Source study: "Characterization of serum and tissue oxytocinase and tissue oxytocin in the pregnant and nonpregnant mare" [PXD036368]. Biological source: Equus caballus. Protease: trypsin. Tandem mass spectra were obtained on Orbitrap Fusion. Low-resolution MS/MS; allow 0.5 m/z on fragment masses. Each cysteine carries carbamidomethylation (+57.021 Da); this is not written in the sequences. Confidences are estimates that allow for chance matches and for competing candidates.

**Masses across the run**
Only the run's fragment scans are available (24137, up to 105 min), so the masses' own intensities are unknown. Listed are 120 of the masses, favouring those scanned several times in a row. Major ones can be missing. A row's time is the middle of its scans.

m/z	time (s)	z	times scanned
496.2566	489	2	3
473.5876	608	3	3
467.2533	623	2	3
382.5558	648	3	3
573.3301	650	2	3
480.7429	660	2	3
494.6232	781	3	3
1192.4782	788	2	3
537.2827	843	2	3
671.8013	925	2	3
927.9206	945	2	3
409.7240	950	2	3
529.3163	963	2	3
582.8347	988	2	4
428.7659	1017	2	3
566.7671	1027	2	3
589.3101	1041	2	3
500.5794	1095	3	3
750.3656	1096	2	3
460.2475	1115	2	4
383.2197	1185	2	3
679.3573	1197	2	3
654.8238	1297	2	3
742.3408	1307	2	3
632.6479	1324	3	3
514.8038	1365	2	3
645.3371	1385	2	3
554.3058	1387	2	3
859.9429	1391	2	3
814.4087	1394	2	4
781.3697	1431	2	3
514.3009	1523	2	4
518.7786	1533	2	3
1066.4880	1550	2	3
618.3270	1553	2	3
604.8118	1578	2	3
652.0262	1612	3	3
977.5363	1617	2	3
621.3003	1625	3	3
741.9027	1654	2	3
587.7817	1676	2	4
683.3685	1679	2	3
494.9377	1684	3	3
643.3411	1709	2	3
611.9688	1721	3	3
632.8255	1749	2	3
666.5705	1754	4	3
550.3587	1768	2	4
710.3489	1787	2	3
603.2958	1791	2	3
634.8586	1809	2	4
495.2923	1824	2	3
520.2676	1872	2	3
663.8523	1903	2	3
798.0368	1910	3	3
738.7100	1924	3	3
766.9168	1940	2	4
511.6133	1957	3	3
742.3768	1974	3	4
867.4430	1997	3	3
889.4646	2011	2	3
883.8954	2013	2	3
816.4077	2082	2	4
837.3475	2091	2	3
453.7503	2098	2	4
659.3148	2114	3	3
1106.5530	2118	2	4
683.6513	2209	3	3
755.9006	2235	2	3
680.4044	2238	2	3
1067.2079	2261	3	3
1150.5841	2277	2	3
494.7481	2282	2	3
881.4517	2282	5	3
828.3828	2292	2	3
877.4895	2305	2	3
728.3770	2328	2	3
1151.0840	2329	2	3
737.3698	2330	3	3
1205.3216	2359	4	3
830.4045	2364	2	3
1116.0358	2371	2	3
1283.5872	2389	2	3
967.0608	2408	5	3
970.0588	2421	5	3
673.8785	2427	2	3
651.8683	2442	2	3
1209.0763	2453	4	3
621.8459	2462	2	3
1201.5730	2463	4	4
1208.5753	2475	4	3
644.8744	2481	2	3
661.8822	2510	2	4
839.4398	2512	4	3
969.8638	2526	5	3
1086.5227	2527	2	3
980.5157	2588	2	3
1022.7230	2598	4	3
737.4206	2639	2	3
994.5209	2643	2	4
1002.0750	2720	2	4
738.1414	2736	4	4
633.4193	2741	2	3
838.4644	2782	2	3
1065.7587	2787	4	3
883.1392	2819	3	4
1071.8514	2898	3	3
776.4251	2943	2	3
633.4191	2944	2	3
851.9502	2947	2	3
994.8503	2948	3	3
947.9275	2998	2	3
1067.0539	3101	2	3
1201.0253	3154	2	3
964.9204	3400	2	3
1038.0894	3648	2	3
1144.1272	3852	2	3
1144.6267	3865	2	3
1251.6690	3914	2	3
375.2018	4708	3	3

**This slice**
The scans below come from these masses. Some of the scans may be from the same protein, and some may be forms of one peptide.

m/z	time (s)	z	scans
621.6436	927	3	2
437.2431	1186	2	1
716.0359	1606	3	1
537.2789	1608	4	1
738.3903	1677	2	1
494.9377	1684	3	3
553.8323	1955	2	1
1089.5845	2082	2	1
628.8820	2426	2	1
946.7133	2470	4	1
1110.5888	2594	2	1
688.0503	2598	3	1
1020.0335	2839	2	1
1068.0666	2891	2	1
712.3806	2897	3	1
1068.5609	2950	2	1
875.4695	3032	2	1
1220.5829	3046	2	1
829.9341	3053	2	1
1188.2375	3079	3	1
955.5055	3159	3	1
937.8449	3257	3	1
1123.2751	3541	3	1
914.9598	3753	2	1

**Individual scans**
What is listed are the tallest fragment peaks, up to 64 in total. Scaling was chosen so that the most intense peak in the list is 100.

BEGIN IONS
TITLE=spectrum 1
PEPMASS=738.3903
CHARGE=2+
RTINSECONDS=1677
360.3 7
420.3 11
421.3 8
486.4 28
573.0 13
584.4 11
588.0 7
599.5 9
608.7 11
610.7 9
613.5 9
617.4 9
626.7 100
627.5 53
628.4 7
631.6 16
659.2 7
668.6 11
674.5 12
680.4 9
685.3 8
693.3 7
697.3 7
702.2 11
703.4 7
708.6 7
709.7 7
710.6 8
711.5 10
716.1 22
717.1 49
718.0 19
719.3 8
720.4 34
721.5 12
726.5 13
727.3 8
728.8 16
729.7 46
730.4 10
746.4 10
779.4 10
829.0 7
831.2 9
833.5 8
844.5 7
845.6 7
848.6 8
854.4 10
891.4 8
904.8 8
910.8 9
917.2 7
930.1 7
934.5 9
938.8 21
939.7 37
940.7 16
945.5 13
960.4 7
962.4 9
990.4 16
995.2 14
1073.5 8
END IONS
Best hit: VEANQTSFLPIEK
Assignment confidence: 0.90
Protein: Bile acid-CoA:amino acid N-acyltransferase (BAAT, F7CVD9)
Assignments:
486.4,y4
599.5,y5
729.7,precursor-H2O^2
730.4,b7
746.4,y6
833.5,y7
934.5,y8
990.4,b9

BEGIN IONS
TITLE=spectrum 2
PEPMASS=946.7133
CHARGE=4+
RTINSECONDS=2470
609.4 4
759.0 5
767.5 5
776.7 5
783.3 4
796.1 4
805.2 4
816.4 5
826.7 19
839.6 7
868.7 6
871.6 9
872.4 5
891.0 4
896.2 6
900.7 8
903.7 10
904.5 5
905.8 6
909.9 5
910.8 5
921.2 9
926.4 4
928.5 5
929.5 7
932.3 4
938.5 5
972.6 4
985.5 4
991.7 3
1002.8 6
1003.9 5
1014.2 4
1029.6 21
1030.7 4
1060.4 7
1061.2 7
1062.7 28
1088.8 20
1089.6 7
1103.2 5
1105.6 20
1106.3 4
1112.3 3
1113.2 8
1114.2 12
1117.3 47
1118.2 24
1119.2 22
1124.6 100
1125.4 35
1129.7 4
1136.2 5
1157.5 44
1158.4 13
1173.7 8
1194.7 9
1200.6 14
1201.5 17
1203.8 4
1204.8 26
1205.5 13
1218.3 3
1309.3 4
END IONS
Best hit: ANEVGEVDLEHASSLGGDYVGVHPM(ox)GLFWSLKPEK
Assignment confidence: 0.90
Protein: Bile acid-CoA:amino acid N-acyltransferase (BAAT, F7CVD9)
Assignments:
871.6,y15^2
891.0,b18^2
921.2,y16^2
1002.8,y17^2
1029.6,y28^3
1088.8,y19^2
1105.6,y30^3
1117.3,y20^2
1124.6,y31^3
1129.7,y9-H2O
1157.5,y32^3
1173.7,y21^2
1200.6,y33^3
1204.8,y10

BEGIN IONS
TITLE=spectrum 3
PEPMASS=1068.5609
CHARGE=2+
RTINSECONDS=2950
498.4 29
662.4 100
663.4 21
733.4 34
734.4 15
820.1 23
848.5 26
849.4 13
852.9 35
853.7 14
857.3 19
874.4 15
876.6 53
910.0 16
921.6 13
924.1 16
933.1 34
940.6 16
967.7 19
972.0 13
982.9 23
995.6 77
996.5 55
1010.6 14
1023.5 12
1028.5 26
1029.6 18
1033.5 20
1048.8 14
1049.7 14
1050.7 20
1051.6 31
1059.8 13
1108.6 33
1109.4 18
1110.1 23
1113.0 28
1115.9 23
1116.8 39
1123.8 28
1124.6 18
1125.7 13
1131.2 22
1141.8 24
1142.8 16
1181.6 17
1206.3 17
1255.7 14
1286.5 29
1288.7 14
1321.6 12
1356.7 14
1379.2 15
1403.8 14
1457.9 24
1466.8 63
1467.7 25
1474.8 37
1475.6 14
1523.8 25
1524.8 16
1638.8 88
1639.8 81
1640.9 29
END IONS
Best hit: ATVLIN(deam)GPNFIFDAPQVYR
Assignment confidence: 0.65
Lower-ranked matches: ATVLINGPN(deam)FIFDAPQVYR [0.30]
Protein: Bile acid-CoA:amino acid N-acyltransferase (BAAT, F7CVD9)
Assignments for the leading candidate:
498.4,b5
662.4,y5
663.4,y5 isotope
733.4,y6
734.4,y6 isotope
820.1,y14^2
848.5,y7
849.4,y7 isotope
876.6,y15^2
933.1,y16^2
995.6,y8
996.5,y8 isotope
1010.6,b10-H2O
1028.5,b10
1029.6,b10 isotope
1059.8,precursor-H2O^2
1108.6,y9
1109.4,y9 isotope
1141.8,b11
1142.8,b11 isotope
1255.7,y10
1288.7,b12
1403.8,b13
1466.8,y12
1467.7,y12 isotope
1474.8,b14
1475.6,b14 isotope
1523.8,y13
1524.8,y13 isotope
1638.8,y14
1639.8,y14 isotope

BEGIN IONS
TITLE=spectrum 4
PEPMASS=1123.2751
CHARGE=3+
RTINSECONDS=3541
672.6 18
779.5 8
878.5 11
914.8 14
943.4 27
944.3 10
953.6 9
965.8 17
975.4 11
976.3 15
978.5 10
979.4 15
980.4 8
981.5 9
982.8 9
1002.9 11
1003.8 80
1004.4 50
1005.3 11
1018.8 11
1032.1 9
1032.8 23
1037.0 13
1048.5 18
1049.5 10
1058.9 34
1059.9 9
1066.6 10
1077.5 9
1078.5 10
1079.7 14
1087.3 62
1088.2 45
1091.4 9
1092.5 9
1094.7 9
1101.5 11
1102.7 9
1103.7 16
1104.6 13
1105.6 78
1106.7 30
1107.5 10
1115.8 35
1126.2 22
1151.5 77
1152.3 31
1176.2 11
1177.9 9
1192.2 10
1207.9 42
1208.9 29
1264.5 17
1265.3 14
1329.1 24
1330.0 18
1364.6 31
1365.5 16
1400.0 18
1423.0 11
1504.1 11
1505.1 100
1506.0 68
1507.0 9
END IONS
Best hit: unknown

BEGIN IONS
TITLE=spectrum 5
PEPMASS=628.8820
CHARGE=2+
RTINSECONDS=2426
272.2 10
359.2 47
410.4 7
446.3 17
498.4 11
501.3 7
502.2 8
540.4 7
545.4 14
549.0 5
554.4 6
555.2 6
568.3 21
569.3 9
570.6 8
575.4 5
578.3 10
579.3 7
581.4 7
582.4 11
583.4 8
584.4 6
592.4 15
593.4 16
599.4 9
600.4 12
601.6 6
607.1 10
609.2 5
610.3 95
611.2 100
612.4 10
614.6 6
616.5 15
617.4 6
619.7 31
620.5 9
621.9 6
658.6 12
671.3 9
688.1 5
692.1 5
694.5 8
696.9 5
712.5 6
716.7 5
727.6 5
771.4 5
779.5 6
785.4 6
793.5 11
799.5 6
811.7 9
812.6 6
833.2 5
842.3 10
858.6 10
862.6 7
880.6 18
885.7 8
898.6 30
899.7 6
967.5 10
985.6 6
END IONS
Best hit: LSVVSLLVSSPR
Assignment confidence: 0.99
Protein: Alpha-mannosidase (MAN2A2, A0A9L0T8V4)
Assignments:
272.2,y2 or a3
359.2,y3
446.3,y4
545.4,y5
581.4,b6-H2O
599.4,b6
619.7,precursor-H2O^2
658.6,y6
694.5,b7-H2O
712.5,b7
771.4,y7
793.5,b8-H2O
811.7,b8
812.6,b8 isotope
858.6,y8
880.6,b9-H2O
898.6,b9
899.7,b9 isotope
985.6,b10

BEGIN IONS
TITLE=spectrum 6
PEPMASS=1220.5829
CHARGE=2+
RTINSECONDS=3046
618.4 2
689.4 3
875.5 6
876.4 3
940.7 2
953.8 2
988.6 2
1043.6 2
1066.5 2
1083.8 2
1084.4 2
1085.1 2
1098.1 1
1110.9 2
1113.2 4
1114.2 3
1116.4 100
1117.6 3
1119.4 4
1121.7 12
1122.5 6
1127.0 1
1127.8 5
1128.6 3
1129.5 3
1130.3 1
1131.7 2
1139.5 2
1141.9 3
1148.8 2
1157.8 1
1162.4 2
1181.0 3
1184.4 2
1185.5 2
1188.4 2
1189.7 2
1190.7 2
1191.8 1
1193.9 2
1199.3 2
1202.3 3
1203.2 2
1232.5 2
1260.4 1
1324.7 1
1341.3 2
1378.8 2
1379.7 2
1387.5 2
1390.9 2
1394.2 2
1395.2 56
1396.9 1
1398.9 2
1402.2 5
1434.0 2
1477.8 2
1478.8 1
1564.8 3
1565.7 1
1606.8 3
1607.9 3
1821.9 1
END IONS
Best hit: ELQSEFVEVM(ox)NEIWASDQIR with an M+1 precursor
Assignment confidence: 0.90
Protein: Trifunctional enzyme subunit alpha, mitochondrial (HADHA, A0A9L0R7T0)
Assignments:
618.4,y5
689.4,y6
875.5,y7
876.4,y7 isotope
988.6,y8
1117.6,y9
1378.8,y11
1379.7,y11 isotope
1477.8,y12
1478.8,y12 isotope
1564.8,b13
1565.7,b13 isotope
1606.8,y13
1607.9,y13 isotope
1821.9,b15

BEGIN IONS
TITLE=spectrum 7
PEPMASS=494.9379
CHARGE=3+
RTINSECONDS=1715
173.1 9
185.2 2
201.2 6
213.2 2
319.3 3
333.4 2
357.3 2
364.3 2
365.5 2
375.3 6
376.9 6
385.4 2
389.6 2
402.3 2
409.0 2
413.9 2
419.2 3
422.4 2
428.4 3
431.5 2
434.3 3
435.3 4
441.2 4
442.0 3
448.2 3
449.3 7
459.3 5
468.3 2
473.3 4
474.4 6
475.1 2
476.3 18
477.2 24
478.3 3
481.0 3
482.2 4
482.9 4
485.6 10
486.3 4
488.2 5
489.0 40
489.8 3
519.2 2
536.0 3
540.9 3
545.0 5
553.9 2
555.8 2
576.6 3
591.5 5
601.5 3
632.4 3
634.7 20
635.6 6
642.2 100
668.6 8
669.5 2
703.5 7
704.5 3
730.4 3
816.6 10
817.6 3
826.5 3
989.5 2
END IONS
Best hit: unknown

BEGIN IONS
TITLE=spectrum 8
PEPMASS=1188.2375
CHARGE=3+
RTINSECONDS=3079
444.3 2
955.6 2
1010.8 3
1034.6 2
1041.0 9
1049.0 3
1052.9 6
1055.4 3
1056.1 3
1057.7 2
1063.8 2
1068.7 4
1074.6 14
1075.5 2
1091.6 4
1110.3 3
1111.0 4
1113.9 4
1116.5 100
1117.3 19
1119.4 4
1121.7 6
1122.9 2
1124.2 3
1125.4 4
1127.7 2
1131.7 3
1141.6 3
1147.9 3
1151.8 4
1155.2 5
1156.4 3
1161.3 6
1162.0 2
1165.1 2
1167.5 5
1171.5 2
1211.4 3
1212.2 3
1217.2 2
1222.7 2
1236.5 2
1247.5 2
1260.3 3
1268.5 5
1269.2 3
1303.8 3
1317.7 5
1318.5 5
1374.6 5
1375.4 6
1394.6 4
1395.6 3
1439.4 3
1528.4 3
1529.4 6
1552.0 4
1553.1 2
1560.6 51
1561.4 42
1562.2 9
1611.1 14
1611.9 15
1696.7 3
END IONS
Best hit: ATGLTPFQIVLLQASLEDEM(ox)GNM(ox)FHSQAYYR
Assignment confidence: 0.90
Protein: Bile acid-CoA:amino acid N-acyltransferase (BAAT, F7CVD9)
Assignments:
444.3,b5
955.6,y15^2
1041.0,y26^3
1055.4,y17^2
1074.6,y27^3
1116.5,b21^2
1141.6,b11
1155.2,y19^2
1317.7,y22^2
1560.6,y26^2
1611.1,y27^2

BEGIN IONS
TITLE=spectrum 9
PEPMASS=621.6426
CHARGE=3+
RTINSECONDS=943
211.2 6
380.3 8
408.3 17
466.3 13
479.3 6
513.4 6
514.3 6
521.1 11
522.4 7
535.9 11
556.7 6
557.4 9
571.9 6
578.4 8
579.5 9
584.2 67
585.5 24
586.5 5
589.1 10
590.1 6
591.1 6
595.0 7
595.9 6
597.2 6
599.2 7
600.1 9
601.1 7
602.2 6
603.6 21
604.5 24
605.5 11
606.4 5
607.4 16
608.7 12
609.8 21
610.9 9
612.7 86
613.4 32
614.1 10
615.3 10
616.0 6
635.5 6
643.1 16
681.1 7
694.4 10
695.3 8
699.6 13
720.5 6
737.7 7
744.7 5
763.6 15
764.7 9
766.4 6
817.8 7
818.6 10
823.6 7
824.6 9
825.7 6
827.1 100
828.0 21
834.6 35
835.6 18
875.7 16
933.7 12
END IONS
Best hit: IPPKSEVSSDEDIQYR
Assignment confidence: 0.99
Protein: Trifunctional enzyme subunit alpha, mitochondrial (HADHA, A0A9L0R7T0)
Assignments:
211.2,b2
408.3,a4
466.3,y3
521.1,b10^2
556.7,y9^2
579.5,y4
584.2,y15^3
585.5,b11^2
643.1,b12^2
694.4,y5
699.6,b13^2
763.6,b14^2
827.1,y14^2
875.7,y15^2

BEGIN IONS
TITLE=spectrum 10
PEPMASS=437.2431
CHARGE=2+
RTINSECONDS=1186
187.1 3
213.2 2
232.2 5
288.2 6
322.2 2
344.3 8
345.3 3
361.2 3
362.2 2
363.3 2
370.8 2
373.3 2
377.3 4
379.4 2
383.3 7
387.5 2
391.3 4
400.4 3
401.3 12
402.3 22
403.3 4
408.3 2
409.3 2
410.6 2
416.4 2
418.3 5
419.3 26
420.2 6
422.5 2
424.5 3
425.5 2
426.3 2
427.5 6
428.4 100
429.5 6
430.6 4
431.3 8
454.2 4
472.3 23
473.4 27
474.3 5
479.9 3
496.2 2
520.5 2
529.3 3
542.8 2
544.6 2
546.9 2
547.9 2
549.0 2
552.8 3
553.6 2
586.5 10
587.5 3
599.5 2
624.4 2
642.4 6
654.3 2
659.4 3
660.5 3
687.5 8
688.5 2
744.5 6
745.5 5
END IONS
Best hit: DATLAGLGR
Assignment confidence: 0.99
Protein: Trifunctional enzyme subunit alpha, mitochondrial (HADHA, A0A9L0R7T0)
Assignments:
187.1,b2
232.2,y2
288.2,b3
345.3,y3
373.3,a4
383.3,b4-H2O
401.3,b4
402.3,y4
403.3,y4 isotope
428.4,precursor-H2O^2
454.2,b5-H2O
472.3,b5
473.4,y5
474.3,y5 isotope
529.3,b6
586.5,y6
587.5,y6 isotope
642.4,b7
687.5,y7
688.5,y7 isotope

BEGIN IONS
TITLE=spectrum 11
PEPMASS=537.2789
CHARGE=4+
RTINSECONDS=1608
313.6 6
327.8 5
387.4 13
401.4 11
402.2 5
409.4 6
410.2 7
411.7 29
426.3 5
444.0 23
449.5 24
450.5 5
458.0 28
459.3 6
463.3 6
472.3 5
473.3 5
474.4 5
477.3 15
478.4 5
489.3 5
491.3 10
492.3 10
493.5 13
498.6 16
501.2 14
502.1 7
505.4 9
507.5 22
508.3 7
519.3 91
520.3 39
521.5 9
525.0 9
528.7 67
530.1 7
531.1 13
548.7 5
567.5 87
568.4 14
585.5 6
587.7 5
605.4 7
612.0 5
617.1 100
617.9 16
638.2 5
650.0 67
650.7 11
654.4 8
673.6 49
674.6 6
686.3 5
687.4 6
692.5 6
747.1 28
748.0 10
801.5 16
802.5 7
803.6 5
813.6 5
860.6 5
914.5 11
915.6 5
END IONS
Best hit: AQGHFLFIVGEEDKNINSK
Assignment confidence: 0.99
Protein: Bile acid-CoA:amino acid N-acyltransferase (BAAT, F7CVD9)
Assignments:
401.4,b7^2
411.7,y11^3
449.5,y12^3
458.0,b8^2
498.6,y13^3 or b9-H2O^2
507.5,b9^2
567.5,y10^2
617.1,y11^2
650.0,y17^3
654.4,b6
673.6,y12^2
747.1,y13^2
801.5,b7
802.5,b7 isotope
914.5,b8
915.6,b8 isotope

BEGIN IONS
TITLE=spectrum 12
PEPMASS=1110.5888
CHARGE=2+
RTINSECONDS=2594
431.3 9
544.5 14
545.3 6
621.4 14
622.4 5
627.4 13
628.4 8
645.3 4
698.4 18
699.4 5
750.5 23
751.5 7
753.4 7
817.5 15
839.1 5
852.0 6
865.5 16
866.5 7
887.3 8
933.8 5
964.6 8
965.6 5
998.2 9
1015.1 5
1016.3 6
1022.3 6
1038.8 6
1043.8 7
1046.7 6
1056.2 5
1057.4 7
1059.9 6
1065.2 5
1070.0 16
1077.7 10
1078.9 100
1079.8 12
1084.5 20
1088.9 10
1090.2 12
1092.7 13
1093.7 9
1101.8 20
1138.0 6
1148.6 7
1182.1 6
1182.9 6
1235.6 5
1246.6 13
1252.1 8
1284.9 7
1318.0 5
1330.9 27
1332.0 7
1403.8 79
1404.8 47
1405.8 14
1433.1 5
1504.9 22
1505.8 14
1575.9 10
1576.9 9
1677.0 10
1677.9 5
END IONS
Best hit: (ac)-M(ox)IQLTATPASALVDEPVHIR
Assignment confidence: 0.99
Protein: Bile acid-CoA:amino acid N-acyltransferase (BAAT, F7CVD9)
Assignments:
431.3,b3
544.5,b4
545.3,b4 isotope
621.4,y5
622.4,y5 isotope
627.4,b5-H2O
645.3,b5
698.4,b6-H2O
750.5,y6
751.5,y6 isotope
817.5,b7
839.1,y16^2
865.5,y7
866.5,y7 isotope
964.6,y8
965.6,y8 isotope
1016.3,y19^2
1077.7,y9
1101.8,precursor-H2O^2
1148.6,y10
1235.6,y11
1403.8,y13
1404.8,y13 isotope
1504.9,y14
1505.8,y14 isotope
1575.9,y15
1576.9,y15 isotope
1677.0,y16
1677.9,y16 isotope

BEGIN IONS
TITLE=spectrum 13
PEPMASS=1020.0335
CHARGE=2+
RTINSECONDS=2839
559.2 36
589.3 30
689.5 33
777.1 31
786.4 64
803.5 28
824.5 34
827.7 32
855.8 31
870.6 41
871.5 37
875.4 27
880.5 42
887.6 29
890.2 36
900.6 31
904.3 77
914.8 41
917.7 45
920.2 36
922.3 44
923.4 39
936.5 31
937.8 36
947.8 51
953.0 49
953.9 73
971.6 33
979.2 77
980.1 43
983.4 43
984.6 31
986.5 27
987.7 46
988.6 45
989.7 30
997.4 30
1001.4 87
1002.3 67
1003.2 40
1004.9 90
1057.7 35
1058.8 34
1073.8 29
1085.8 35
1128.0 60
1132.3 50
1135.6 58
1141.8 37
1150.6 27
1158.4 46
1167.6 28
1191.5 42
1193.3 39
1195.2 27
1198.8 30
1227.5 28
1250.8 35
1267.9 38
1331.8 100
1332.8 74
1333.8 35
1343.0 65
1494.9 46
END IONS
Best hit: SGLASQYPLSNFALLTEAR with an M+1 precursor
Assignment confidence: 0.50
Protein: Alpha-mannosidase (MAN2A2, A0A9L0T8V4), if the peptide is right
Assignments:
589.3,y5
689.5,b7-H2O
855.8,y15^2
917.7,b9
947.8,y17^2
986.5,b10-H2O
1331.8,y12
1332.8,y12 isotope
1494.9,y13

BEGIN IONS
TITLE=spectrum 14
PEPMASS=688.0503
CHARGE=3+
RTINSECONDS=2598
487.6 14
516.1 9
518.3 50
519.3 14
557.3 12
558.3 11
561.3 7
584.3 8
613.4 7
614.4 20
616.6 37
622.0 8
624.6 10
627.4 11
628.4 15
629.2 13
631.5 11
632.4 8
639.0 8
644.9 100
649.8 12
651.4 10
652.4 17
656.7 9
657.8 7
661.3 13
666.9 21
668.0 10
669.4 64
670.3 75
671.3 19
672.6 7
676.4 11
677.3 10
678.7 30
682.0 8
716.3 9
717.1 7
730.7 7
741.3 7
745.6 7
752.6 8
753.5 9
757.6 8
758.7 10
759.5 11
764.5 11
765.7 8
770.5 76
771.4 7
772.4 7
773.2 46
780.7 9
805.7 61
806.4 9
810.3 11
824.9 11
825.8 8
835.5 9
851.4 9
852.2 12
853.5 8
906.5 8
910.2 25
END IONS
Best hit: DKGLVDKLTSVAM(ox)GIPFVR
Assignment confidence: 0.90
Protein: Trifunctional enzyme subunit alpha, mitochondrial (HADHA, A0A9L0R7T0)
Assignments:
518.3,y4
519.3,y4 isotope
613.4,y5-H2O
614.4,b12^2 or y5-NH3
628.4,b6
631.5,y5
670.3,y6-H2O
671.3,y6-H2O isotope
773.2,b15^2
835.5,y7
906.5,y8
910.2,y17^2

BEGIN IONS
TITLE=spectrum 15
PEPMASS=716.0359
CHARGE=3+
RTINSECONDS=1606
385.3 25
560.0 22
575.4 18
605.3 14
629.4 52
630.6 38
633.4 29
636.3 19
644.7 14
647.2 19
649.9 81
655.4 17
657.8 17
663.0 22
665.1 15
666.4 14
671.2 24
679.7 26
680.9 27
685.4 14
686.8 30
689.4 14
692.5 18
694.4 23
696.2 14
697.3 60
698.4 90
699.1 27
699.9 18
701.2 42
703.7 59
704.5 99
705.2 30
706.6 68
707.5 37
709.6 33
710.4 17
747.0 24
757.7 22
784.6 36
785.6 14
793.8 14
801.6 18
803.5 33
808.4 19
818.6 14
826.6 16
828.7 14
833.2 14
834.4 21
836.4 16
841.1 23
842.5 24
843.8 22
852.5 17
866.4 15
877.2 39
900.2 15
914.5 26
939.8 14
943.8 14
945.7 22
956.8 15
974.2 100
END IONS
The same neutral mass as scan 11, at another charge and at about the same time. Recurring here: scan 11's b8, y13^2 and y17^3.
Best hit: AQGHFLFIVGEEDKNINSK
Assignment confidence: 0.99
Protein: Bile acid-CoA:amino acid N-acyltransferase (BAAT, F7CVD9)
Assignments:
575.4,y5
636.3,b6-H2O
649.9,y17^3
703.7,y6
747.0,y13^2
803.5,y14^2
818.6,y7
877.2,y15^2
900.2,b16^2
914.5,b8
945.7,y16^2
974.2,y17^2

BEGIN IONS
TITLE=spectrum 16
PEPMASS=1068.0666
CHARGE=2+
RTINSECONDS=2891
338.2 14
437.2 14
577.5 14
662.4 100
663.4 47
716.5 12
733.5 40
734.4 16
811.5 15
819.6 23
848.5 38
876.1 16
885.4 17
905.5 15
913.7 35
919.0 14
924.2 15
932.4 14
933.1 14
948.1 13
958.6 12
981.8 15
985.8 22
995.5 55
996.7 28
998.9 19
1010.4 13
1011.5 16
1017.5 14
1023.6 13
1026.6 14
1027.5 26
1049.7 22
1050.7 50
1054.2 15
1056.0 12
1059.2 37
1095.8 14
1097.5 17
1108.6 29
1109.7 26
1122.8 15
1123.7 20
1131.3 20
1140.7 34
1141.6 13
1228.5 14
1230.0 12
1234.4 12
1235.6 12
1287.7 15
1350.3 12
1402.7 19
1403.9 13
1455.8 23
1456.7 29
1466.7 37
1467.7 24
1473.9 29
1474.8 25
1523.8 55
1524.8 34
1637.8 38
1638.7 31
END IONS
Best hit: ATVLINGPNFIFDAPQVYR
Assignment confidence: 0.99
Protein: Bile acid-CoA:amino acid N-acyltransferase (BAAT, F7CVD9)
Assignments:
338.2,y2
437.2,y3
662.4,y5
663.4,y5 isotope
716.5,y6-NH3
733.5,y6
734.4,y6 isotope
819.6,y14^2
848.5,y7
876.1,y15^2
995.5,y8
996.7,y8 isotope
1027.5,b10
1059.2,precursor-H2O^2
1108.6,y9
1122.8,b11-H2O
1123.7,b11-NH3
1140.7,b11
1141.6,b11 isotope
1287.7,b12
1402.7,b13
1455.8,b14-H2O
1466.7,y12
1467.7,y12 isotope
1473.9,b14
1474.8,b14 isotope
1523.8,y13
1524.8,y13 isotope
1637.8,y14
1638.7,y14 isotope

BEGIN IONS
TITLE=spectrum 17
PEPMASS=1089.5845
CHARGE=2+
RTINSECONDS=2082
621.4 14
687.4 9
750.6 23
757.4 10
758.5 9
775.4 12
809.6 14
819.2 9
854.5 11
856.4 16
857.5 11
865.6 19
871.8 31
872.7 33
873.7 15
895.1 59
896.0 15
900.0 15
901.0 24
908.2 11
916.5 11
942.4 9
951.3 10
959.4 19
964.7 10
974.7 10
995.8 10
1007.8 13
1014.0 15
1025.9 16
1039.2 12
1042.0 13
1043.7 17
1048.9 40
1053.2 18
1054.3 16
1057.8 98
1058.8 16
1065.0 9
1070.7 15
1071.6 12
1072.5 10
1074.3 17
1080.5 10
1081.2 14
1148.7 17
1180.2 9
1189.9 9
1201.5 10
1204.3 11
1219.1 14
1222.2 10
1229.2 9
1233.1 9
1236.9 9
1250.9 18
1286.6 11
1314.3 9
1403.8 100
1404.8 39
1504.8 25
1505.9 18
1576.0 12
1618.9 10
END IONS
Relative to scan 12, this peptide measures about 42.01 Da lighter. Shared peaks include that scan's y5, y6, y7, y8, y10, y13, y14 and y15. Shifted by that mass: that scan's b7 to 775.4.
Best hit: M(ox)IQLTATPASALVDEPVHIR
Assignment confidence: 0.99
Protein: Bile acid-CoA:amino acid N-acyltransferase (BAAT, F7CVD9)
Assignments:
621.4,y5
750.6,y6
757.4,b7-H2O
775.4,b7
854.5,b8-H2O
865.6,y7
872.7,b8
873.7,b8 isotope
964.7,y8
1148.7,y10
1403.8,y13
1404.8,y13 isotope
1504.8,y14
1505.9,y14 isotope
1576.0,y15

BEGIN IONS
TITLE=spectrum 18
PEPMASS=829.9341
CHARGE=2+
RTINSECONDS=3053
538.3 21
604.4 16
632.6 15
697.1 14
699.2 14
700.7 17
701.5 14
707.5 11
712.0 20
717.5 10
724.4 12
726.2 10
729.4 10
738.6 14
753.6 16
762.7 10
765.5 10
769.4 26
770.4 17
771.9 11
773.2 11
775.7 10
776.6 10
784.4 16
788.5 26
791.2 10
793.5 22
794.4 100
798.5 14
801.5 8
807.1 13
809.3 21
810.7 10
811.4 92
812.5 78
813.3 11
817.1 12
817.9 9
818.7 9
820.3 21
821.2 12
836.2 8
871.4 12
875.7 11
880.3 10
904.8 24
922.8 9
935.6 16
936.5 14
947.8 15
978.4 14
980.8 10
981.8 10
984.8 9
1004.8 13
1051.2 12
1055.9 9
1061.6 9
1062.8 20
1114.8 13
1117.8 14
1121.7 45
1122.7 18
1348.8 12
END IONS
Best hit: YM(ox)QVWFSGLTGLLK
Assignment confidence: 0.90
Protein: Alpha-mannosidase (MAN2A2, A0A9L0T8V4)
Assignments:
538.3,b4
701.5,y7
724.4,b5
788.5,y8
871.4,b6
935.6,y9
1121.7,y10
1122.7,y10 isotope
1348.8,y12

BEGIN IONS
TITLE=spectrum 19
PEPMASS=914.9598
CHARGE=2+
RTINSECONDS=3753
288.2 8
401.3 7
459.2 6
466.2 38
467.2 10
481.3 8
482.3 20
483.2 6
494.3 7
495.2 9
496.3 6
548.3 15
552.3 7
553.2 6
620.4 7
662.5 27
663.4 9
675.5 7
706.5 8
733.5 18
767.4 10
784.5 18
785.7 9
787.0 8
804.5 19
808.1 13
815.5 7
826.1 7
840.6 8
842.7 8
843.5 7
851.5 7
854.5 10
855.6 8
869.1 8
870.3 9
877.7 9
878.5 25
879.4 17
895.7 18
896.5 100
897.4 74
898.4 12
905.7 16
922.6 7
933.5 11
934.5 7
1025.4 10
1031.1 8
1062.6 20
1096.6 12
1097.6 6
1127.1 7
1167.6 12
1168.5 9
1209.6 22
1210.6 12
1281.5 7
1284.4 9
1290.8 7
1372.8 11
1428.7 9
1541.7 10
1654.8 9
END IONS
Best hit: VDLEYFEEAANFLLR
Assignment confidence: 0.99
Protein: Bile acid-CoA:amino acid N-acyltransferase (BAAT, F7CVD9)
Assignments:
288.2,y2
401.3,y3
548.3,y4
620.4,b5
662.5,y5
663.4,y5 isotope
733.5,y6
767.4,b6
804.5,y7
808.1,y13^2
878.5,b7-H2O
879.4,b7-H2O isotope
896.5,b7
897.4,b7 isotope
933.5,y8
934.5,y8 isotope
1025.4,b8
1062.6,y9
1096.6,b9
1097.6,b9 isotope
1167.6,b10
1168.5,b10 isotope
1209.6,y10
1210.6,y10 isotope
1281.5,b11
1372.8,y11
1428.7,b12
1541.7,b13
1654.8,b14

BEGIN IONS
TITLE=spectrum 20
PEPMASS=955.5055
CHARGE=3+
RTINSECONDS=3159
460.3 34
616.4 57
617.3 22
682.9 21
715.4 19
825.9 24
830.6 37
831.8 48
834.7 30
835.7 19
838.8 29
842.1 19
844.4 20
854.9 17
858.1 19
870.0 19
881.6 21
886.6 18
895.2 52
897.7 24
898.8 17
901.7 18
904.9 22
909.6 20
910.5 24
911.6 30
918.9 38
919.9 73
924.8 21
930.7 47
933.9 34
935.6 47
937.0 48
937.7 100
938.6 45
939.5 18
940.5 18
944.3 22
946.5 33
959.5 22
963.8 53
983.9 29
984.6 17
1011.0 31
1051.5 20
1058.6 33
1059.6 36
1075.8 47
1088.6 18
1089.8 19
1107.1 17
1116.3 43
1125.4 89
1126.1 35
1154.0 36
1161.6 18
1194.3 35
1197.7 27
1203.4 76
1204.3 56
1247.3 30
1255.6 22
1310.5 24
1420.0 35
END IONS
Best hit: KLDSLTTSFGFPVGAATLVDEVGVDVAR
Assignment confidence: 0.90
Protein: Trifunctional enzyme subunit alpha, mitochondrial (HADHA, A0A9L0R7T0)
Assignments:
460.3,y4
616.4,y6
617.3,y6 isotope
715.4,y7
834.7,y17^2
844.4,y8
959.5,y9
1011.0,b20^2
1058.6,y10
1075.8,b21^2
1125.4,b22^2
1154.0,b23^2
1197.7,b11
1203.4,b24^2
1255.6,y12-NH3
1310.5,b26^2

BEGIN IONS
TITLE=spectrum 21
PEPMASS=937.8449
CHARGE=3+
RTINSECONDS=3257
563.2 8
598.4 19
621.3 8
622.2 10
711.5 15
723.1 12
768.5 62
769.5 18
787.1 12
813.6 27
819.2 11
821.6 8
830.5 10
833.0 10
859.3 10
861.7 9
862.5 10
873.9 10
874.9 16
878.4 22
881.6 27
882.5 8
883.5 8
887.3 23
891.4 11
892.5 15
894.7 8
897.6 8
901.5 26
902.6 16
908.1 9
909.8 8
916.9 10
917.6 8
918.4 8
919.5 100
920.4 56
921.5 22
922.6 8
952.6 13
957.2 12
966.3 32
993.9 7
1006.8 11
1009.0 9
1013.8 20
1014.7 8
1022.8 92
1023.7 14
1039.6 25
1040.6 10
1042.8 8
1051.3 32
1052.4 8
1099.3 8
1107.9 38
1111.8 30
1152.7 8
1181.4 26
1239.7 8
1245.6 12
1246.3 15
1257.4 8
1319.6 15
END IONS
Best hit: GQIYQPLPHSPQLLSISALGLFEFR
Assignment confidence: 0.99
Protein: Bile acid-CoA:amino acid N-acyltransferase (BAAT, F7CVD9)
Assignments:
598.4,y4
711.5,y5
768.5,y6
769.5,y6 isotope
787.1,b14^2
821.6,b15-H2O^2
830.5,b15^2
881.6,y7
882.5,y7 isotope
887.3,b16^2
897.6,b8
952.6,y8
957.2,b18-H2O^2
966.3,b18^2
1006.8,y18^2
1013.8,b19-H2O^2
1022.8,b19^2
1039.6,y9
1040.6,y9 isotope
1051.3,b20^2
1107.9,b21^2
1111.8,y20^2
1152.7,y10
1181.4,b22^2
1239.7,y11
1257.4,y22^2
1319.6,b24^2

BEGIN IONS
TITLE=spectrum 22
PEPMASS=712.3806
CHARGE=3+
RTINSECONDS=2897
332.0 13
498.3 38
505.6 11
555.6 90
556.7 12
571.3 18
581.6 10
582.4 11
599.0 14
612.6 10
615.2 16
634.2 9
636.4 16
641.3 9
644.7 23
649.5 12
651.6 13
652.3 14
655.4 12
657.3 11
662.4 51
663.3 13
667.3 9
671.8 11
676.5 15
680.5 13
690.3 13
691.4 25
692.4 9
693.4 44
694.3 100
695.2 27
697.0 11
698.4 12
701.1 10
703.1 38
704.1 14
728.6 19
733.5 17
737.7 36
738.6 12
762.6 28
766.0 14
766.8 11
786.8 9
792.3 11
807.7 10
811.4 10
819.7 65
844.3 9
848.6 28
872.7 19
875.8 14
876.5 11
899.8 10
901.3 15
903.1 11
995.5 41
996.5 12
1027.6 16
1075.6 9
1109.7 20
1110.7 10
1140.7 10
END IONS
Same neutral mass as scan 16, at another charge and at about the same time. Shared peaks include scan 16's b10, b11, y5, y6, y7, y8 and y14^2.
Best hit: ATVLINGPNFIFDAPQVYR
Assignment confidence: 0.99
Protein: Bile acid-CoA:amino acid N-acyltransferase (BAAT, F7CVD9)
Assignments:
498.3,b5
571.3,b11^2
644.7,b12^2
662.4,y5
663.3,y5 isotope
728.6,b14-H2O^2
733.5,y6
737.7,b14^2
762.6,y13^2
819.7,y14^2
848.6,y7
899.8,b17^2
995.5,y8
996.5,y8 isotope
1027.6,b10
1140.7,b11

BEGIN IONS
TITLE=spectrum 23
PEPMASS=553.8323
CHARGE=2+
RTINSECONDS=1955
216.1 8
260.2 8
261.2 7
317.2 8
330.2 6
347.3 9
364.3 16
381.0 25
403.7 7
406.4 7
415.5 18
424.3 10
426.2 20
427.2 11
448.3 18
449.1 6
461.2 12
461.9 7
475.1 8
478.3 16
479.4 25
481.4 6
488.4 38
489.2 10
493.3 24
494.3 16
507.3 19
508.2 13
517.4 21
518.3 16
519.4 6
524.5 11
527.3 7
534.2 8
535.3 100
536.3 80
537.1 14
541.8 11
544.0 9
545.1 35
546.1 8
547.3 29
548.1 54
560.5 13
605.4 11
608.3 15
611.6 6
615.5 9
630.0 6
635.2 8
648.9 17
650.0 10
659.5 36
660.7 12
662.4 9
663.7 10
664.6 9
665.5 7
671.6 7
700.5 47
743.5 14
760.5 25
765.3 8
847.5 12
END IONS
Best hit: HLIPVVTSQL
Assignment confidence: 0.99
Protein: Bile acid-CoA:amino acid N-acyltransferase (BAAT, F7CVD9)
Assignments:
260.2,y2
330.2,y3-NH3
347.3,y3
364.3,b3
448.3,y4
488.4,b9^2
545.1,precursor-H2O^2
547.3,y5
560.5,b5
659.5,b6
660.7,b6 isotope
743.5,y7
760.5,b7
847.5,b8

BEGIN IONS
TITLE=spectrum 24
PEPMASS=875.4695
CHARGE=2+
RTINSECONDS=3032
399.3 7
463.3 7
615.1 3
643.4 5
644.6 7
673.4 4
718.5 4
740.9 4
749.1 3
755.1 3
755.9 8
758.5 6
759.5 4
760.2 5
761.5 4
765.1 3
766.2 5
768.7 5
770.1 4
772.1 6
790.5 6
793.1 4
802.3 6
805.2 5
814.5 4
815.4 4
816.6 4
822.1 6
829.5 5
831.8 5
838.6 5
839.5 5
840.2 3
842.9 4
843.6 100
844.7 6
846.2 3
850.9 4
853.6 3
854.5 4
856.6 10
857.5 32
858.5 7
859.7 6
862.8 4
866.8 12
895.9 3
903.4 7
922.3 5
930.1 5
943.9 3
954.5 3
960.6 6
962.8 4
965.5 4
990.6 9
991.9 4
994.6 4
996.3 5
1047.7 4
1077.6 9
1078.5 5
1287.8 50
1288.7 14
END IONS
Best hit: FPAM(ox)PLSSLFANAVLR
Assignment confidence: 0.65
Lower-ranked matches: FP(ox)AMPLSSLFANAVLR [0.10]
Protein: Somatotropin (GH1, P01245), if the peptide is right
Assignments for the leading candidate:
463.3,b4
643.4,y6
673.4,b6
790.5,y7
829.5,b8-H2O
866.8,precursor-H2O^2
960.6,b9
990.6,y9
1077.6,y10
1078.5,y10 isotope
1287.8,y12
1288.7,y12 isotope

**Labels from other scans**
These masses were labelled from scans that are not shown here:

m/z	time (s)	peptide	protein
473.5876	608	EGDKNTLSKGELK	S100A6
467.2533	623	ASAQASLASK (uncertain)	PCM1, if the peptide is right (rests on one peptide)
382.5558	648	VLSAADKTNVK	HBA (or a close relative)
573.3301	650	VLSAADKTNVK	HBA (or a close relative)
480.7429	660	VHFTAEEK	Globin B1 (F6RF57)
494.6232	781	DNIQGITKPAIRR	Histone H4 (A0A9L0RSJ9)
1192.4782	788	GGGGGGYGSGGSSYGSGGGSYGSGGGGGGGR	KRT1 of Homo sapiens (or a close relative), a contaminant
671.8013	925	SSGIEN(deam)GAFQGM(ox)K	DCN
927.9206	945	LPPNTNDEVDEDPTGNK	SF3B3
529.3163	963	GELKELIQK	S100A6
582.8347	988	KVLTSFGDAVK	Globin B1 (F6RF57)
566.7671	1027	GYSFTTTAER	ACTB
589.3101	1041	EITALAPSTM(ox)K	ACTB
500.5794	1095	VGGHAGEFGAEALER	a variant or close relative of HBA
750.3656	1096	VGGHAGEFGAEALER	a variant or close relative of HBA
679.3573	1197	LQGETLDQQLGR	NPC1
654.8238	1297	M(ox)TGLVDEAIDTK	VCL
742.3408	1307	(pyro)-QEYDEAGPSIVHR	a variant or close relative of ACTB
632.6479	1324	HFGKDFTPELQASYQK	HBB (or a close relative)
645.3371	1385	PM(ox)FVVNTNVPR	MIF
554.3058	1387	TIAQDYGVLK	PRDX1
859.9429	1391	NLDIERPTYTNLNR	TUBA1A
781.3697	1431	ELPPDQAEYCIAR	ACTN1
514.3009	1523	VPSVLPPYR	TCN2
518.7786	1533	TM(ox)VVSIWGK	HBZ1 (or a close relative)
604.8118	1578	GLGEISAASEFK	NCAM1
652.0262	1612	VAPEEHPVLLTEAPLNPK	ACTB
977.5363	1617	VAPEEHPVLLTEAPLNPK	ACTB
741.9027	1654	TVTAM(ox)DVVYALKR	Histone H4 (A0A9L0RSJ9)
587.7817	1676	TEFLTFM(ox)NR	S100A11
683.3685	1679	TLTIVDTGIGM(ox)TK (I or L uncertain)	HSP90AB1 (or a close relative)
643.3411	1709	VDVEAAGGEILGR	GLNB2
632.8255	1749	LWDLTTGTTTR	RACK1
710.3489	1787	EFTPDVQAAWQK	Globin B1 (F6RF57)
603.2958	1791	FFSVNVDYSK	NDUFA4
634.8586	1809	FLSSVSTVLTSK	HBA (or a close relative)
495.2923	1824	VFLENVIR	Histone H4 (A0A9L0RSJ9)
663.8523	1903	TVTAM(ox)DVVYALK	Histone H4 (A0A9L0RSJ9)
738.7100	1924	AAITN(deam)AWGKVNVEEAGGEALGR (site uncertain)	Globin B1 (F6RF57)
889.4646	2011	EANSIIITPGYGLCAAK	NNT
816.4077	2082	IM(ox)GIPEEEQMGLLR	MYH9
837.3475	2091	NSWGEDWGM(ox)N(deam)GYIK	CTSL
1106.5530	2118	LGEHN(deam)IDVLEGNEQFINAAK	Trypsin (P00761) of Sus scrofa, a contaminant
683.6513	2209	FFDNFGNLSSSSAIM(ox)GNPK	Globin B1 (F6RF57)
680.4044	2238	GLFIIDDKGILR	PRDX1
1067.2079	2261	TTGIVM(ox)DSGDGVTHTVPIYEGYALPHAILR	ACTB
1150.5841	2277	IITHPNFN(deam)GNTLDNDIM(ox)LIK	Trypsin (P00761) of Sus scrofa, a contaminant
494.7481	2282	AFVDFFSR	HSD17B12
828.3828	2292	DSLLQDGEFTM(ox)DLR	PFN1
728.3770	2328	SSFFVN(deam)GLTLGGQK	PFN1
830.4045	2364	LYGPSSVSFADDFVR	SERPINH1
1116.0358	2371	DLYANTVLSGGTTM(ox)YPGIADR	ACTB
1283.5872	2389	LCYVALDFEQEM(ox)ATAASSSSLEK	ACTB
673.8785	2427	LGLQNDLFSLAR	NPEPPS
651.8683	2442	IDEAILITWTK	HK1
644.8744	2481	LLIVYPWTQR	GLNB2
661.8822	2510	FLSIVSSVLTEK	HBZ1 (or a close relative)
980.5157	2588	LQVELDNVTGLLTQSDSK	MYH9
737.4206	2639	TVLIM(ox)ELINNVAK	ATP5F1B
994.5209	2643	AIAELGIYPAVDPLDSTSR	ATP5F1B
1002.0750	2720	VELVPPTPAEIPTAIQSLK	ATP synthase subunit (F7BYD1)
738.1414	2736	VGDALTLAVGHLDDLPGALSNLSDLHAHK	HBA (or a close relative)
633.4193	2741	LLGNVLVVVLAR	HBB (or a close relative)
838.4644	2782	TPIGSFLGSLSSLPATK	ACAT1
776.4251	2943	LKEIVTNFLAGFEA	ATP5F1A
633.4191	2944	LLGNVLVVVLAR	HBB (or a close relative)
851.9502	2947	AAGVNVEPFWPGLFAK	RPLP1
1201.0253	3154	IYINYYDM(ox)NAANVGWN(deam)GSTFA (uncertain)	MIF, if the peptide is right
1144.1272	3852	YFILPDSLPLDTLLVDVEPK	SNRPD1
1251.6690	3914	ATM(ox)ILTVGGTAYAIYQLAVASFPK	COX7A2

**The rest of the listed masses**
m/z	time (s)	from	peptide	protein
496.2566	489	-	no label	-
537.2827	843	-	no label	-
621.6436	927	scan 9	IPPKSEVSSDEDIQYR	HADHA
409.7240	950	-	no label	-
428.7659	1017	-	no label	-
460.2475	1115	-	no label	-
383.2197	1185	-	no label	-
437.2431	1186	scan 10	DATLAGLGR	HADHA
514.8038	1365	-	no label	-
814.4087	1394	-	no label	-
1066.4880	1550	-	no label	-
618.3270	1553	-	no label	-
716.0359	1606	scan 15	AQGHFLFIVGEEDKNINSK	BAAT
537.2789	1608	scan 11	AQGHFLFIVGEEDKNINSK	BAAT
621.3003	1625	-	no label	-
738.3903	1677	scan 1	VEANQTSFLPIEK	BAAT
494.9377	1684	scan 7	no label	-
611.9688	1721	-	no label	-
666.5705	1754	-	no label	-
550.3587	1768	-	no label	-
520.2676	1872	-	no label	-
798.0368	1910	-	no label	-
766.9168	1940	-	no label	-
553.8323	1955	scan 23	HLIPVVTSQL	BAAT
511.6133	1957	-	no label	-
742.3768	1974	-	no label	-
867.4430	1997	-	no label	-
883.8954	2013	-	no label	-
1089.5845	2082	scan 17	M(ox)IQLTATPASALVDEPVHIR	BAAT
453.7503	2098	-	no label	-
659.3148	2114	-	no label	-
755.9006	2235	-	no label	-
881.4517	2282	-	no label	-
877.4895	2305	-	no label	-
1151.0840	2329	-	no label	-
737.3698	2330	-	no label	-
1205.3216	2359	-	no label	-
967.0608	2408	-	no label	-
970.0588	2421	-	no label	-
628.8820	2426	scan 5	LSVVSLLVSSPR	MAN2A2
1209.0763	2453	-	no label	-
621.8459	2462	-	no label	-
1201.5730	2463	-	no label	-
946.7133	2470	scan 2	ANEVGEVDLEHASSLGGDYVGVHPM(ox)GLFWSLKPEK	BAAT
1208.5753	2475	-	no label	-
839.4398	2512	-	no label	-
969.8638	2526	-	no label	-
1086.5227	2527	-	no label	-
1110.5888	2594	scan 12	(ac)-M(ox)IQLTATPASALVDEPVHIR	BAAT
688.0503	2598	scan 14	DKGLVDKLTSVAM(ox)GIPFVR	HADHA
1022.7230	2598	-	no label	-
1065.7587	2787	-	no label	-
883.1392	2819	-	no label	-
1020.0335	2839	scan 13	SGLASQYPLSNFALLTEAR with an M+1 precursor (uncertain)	MAN2A2, if the peptide is right
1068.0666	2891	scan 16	ATVLINGPNFIFDAPQVYR	BAAT
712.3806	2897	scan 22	ATVLINGPNFIFDAPQVYR	BAAT
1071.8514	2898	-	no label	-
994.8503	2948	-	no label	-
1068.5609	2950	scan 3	ATVLIN(deam)GPNFIFDAPQVYR (site uncertain)	BAAT
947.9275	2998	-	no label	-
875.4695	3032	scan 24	FPAM(ox)PLSSLFANAVLR (uncertain)	GH1, if the peptide is right
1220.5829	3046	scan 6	ELQSEFVEVM(ox)NEIWASDQIR with an M+1 precursor	HADHA
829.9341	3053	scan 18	YM(ox)QVWFSGLTGLLK	MAN2A2
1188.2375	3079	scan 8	ATGLTPFQIVLLQASLEDEM(ox)GNM(ox)FHSQAYYR	BAAT
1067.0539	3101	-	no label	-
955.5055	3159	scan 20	KLDSLTTSFGFPVGAATLVDEVGVDVAR	HADHA
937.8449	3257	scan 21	GQIYQPLPHSPQLLSISALGLFEFR	BAAT
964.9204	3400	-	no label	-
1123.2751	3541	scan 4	no label	-
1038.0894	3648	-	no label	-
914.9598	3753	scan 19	VDLEYFEEAANFLLR	BAAT
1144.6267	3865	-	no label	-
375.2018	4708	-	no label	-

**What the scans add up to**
- Scans 1, 2, 3, 8, 11, 12, 15, 16, 17, 19, 21, 22 and 23: 9 peptides of Bile acid-CoA:amino acid N-acyltransferase (BAAT, F7CVD9). These scans cover residues 49-134, 254-268, 301-344, 352-383 and 460-469 of its 469 residues.
- Scans 5 and 18: 2 peptides of Alpha-mannosidase (MAN2A2, A0A9L0T8V4). These scans cover residues 716-727 and 824-837 of its 1205 residues. Scan 13 may belong here too.
- Scans 6, 9, 10, 14 and 20: 5 peptides of Trifunctional enzyme subunit alpha, mitochondrial (HADHA, A0A9L0R7T0). These scans cover residues 52-71, 246-264, 376-384, 555-582 and 646-661 of its 748 residues.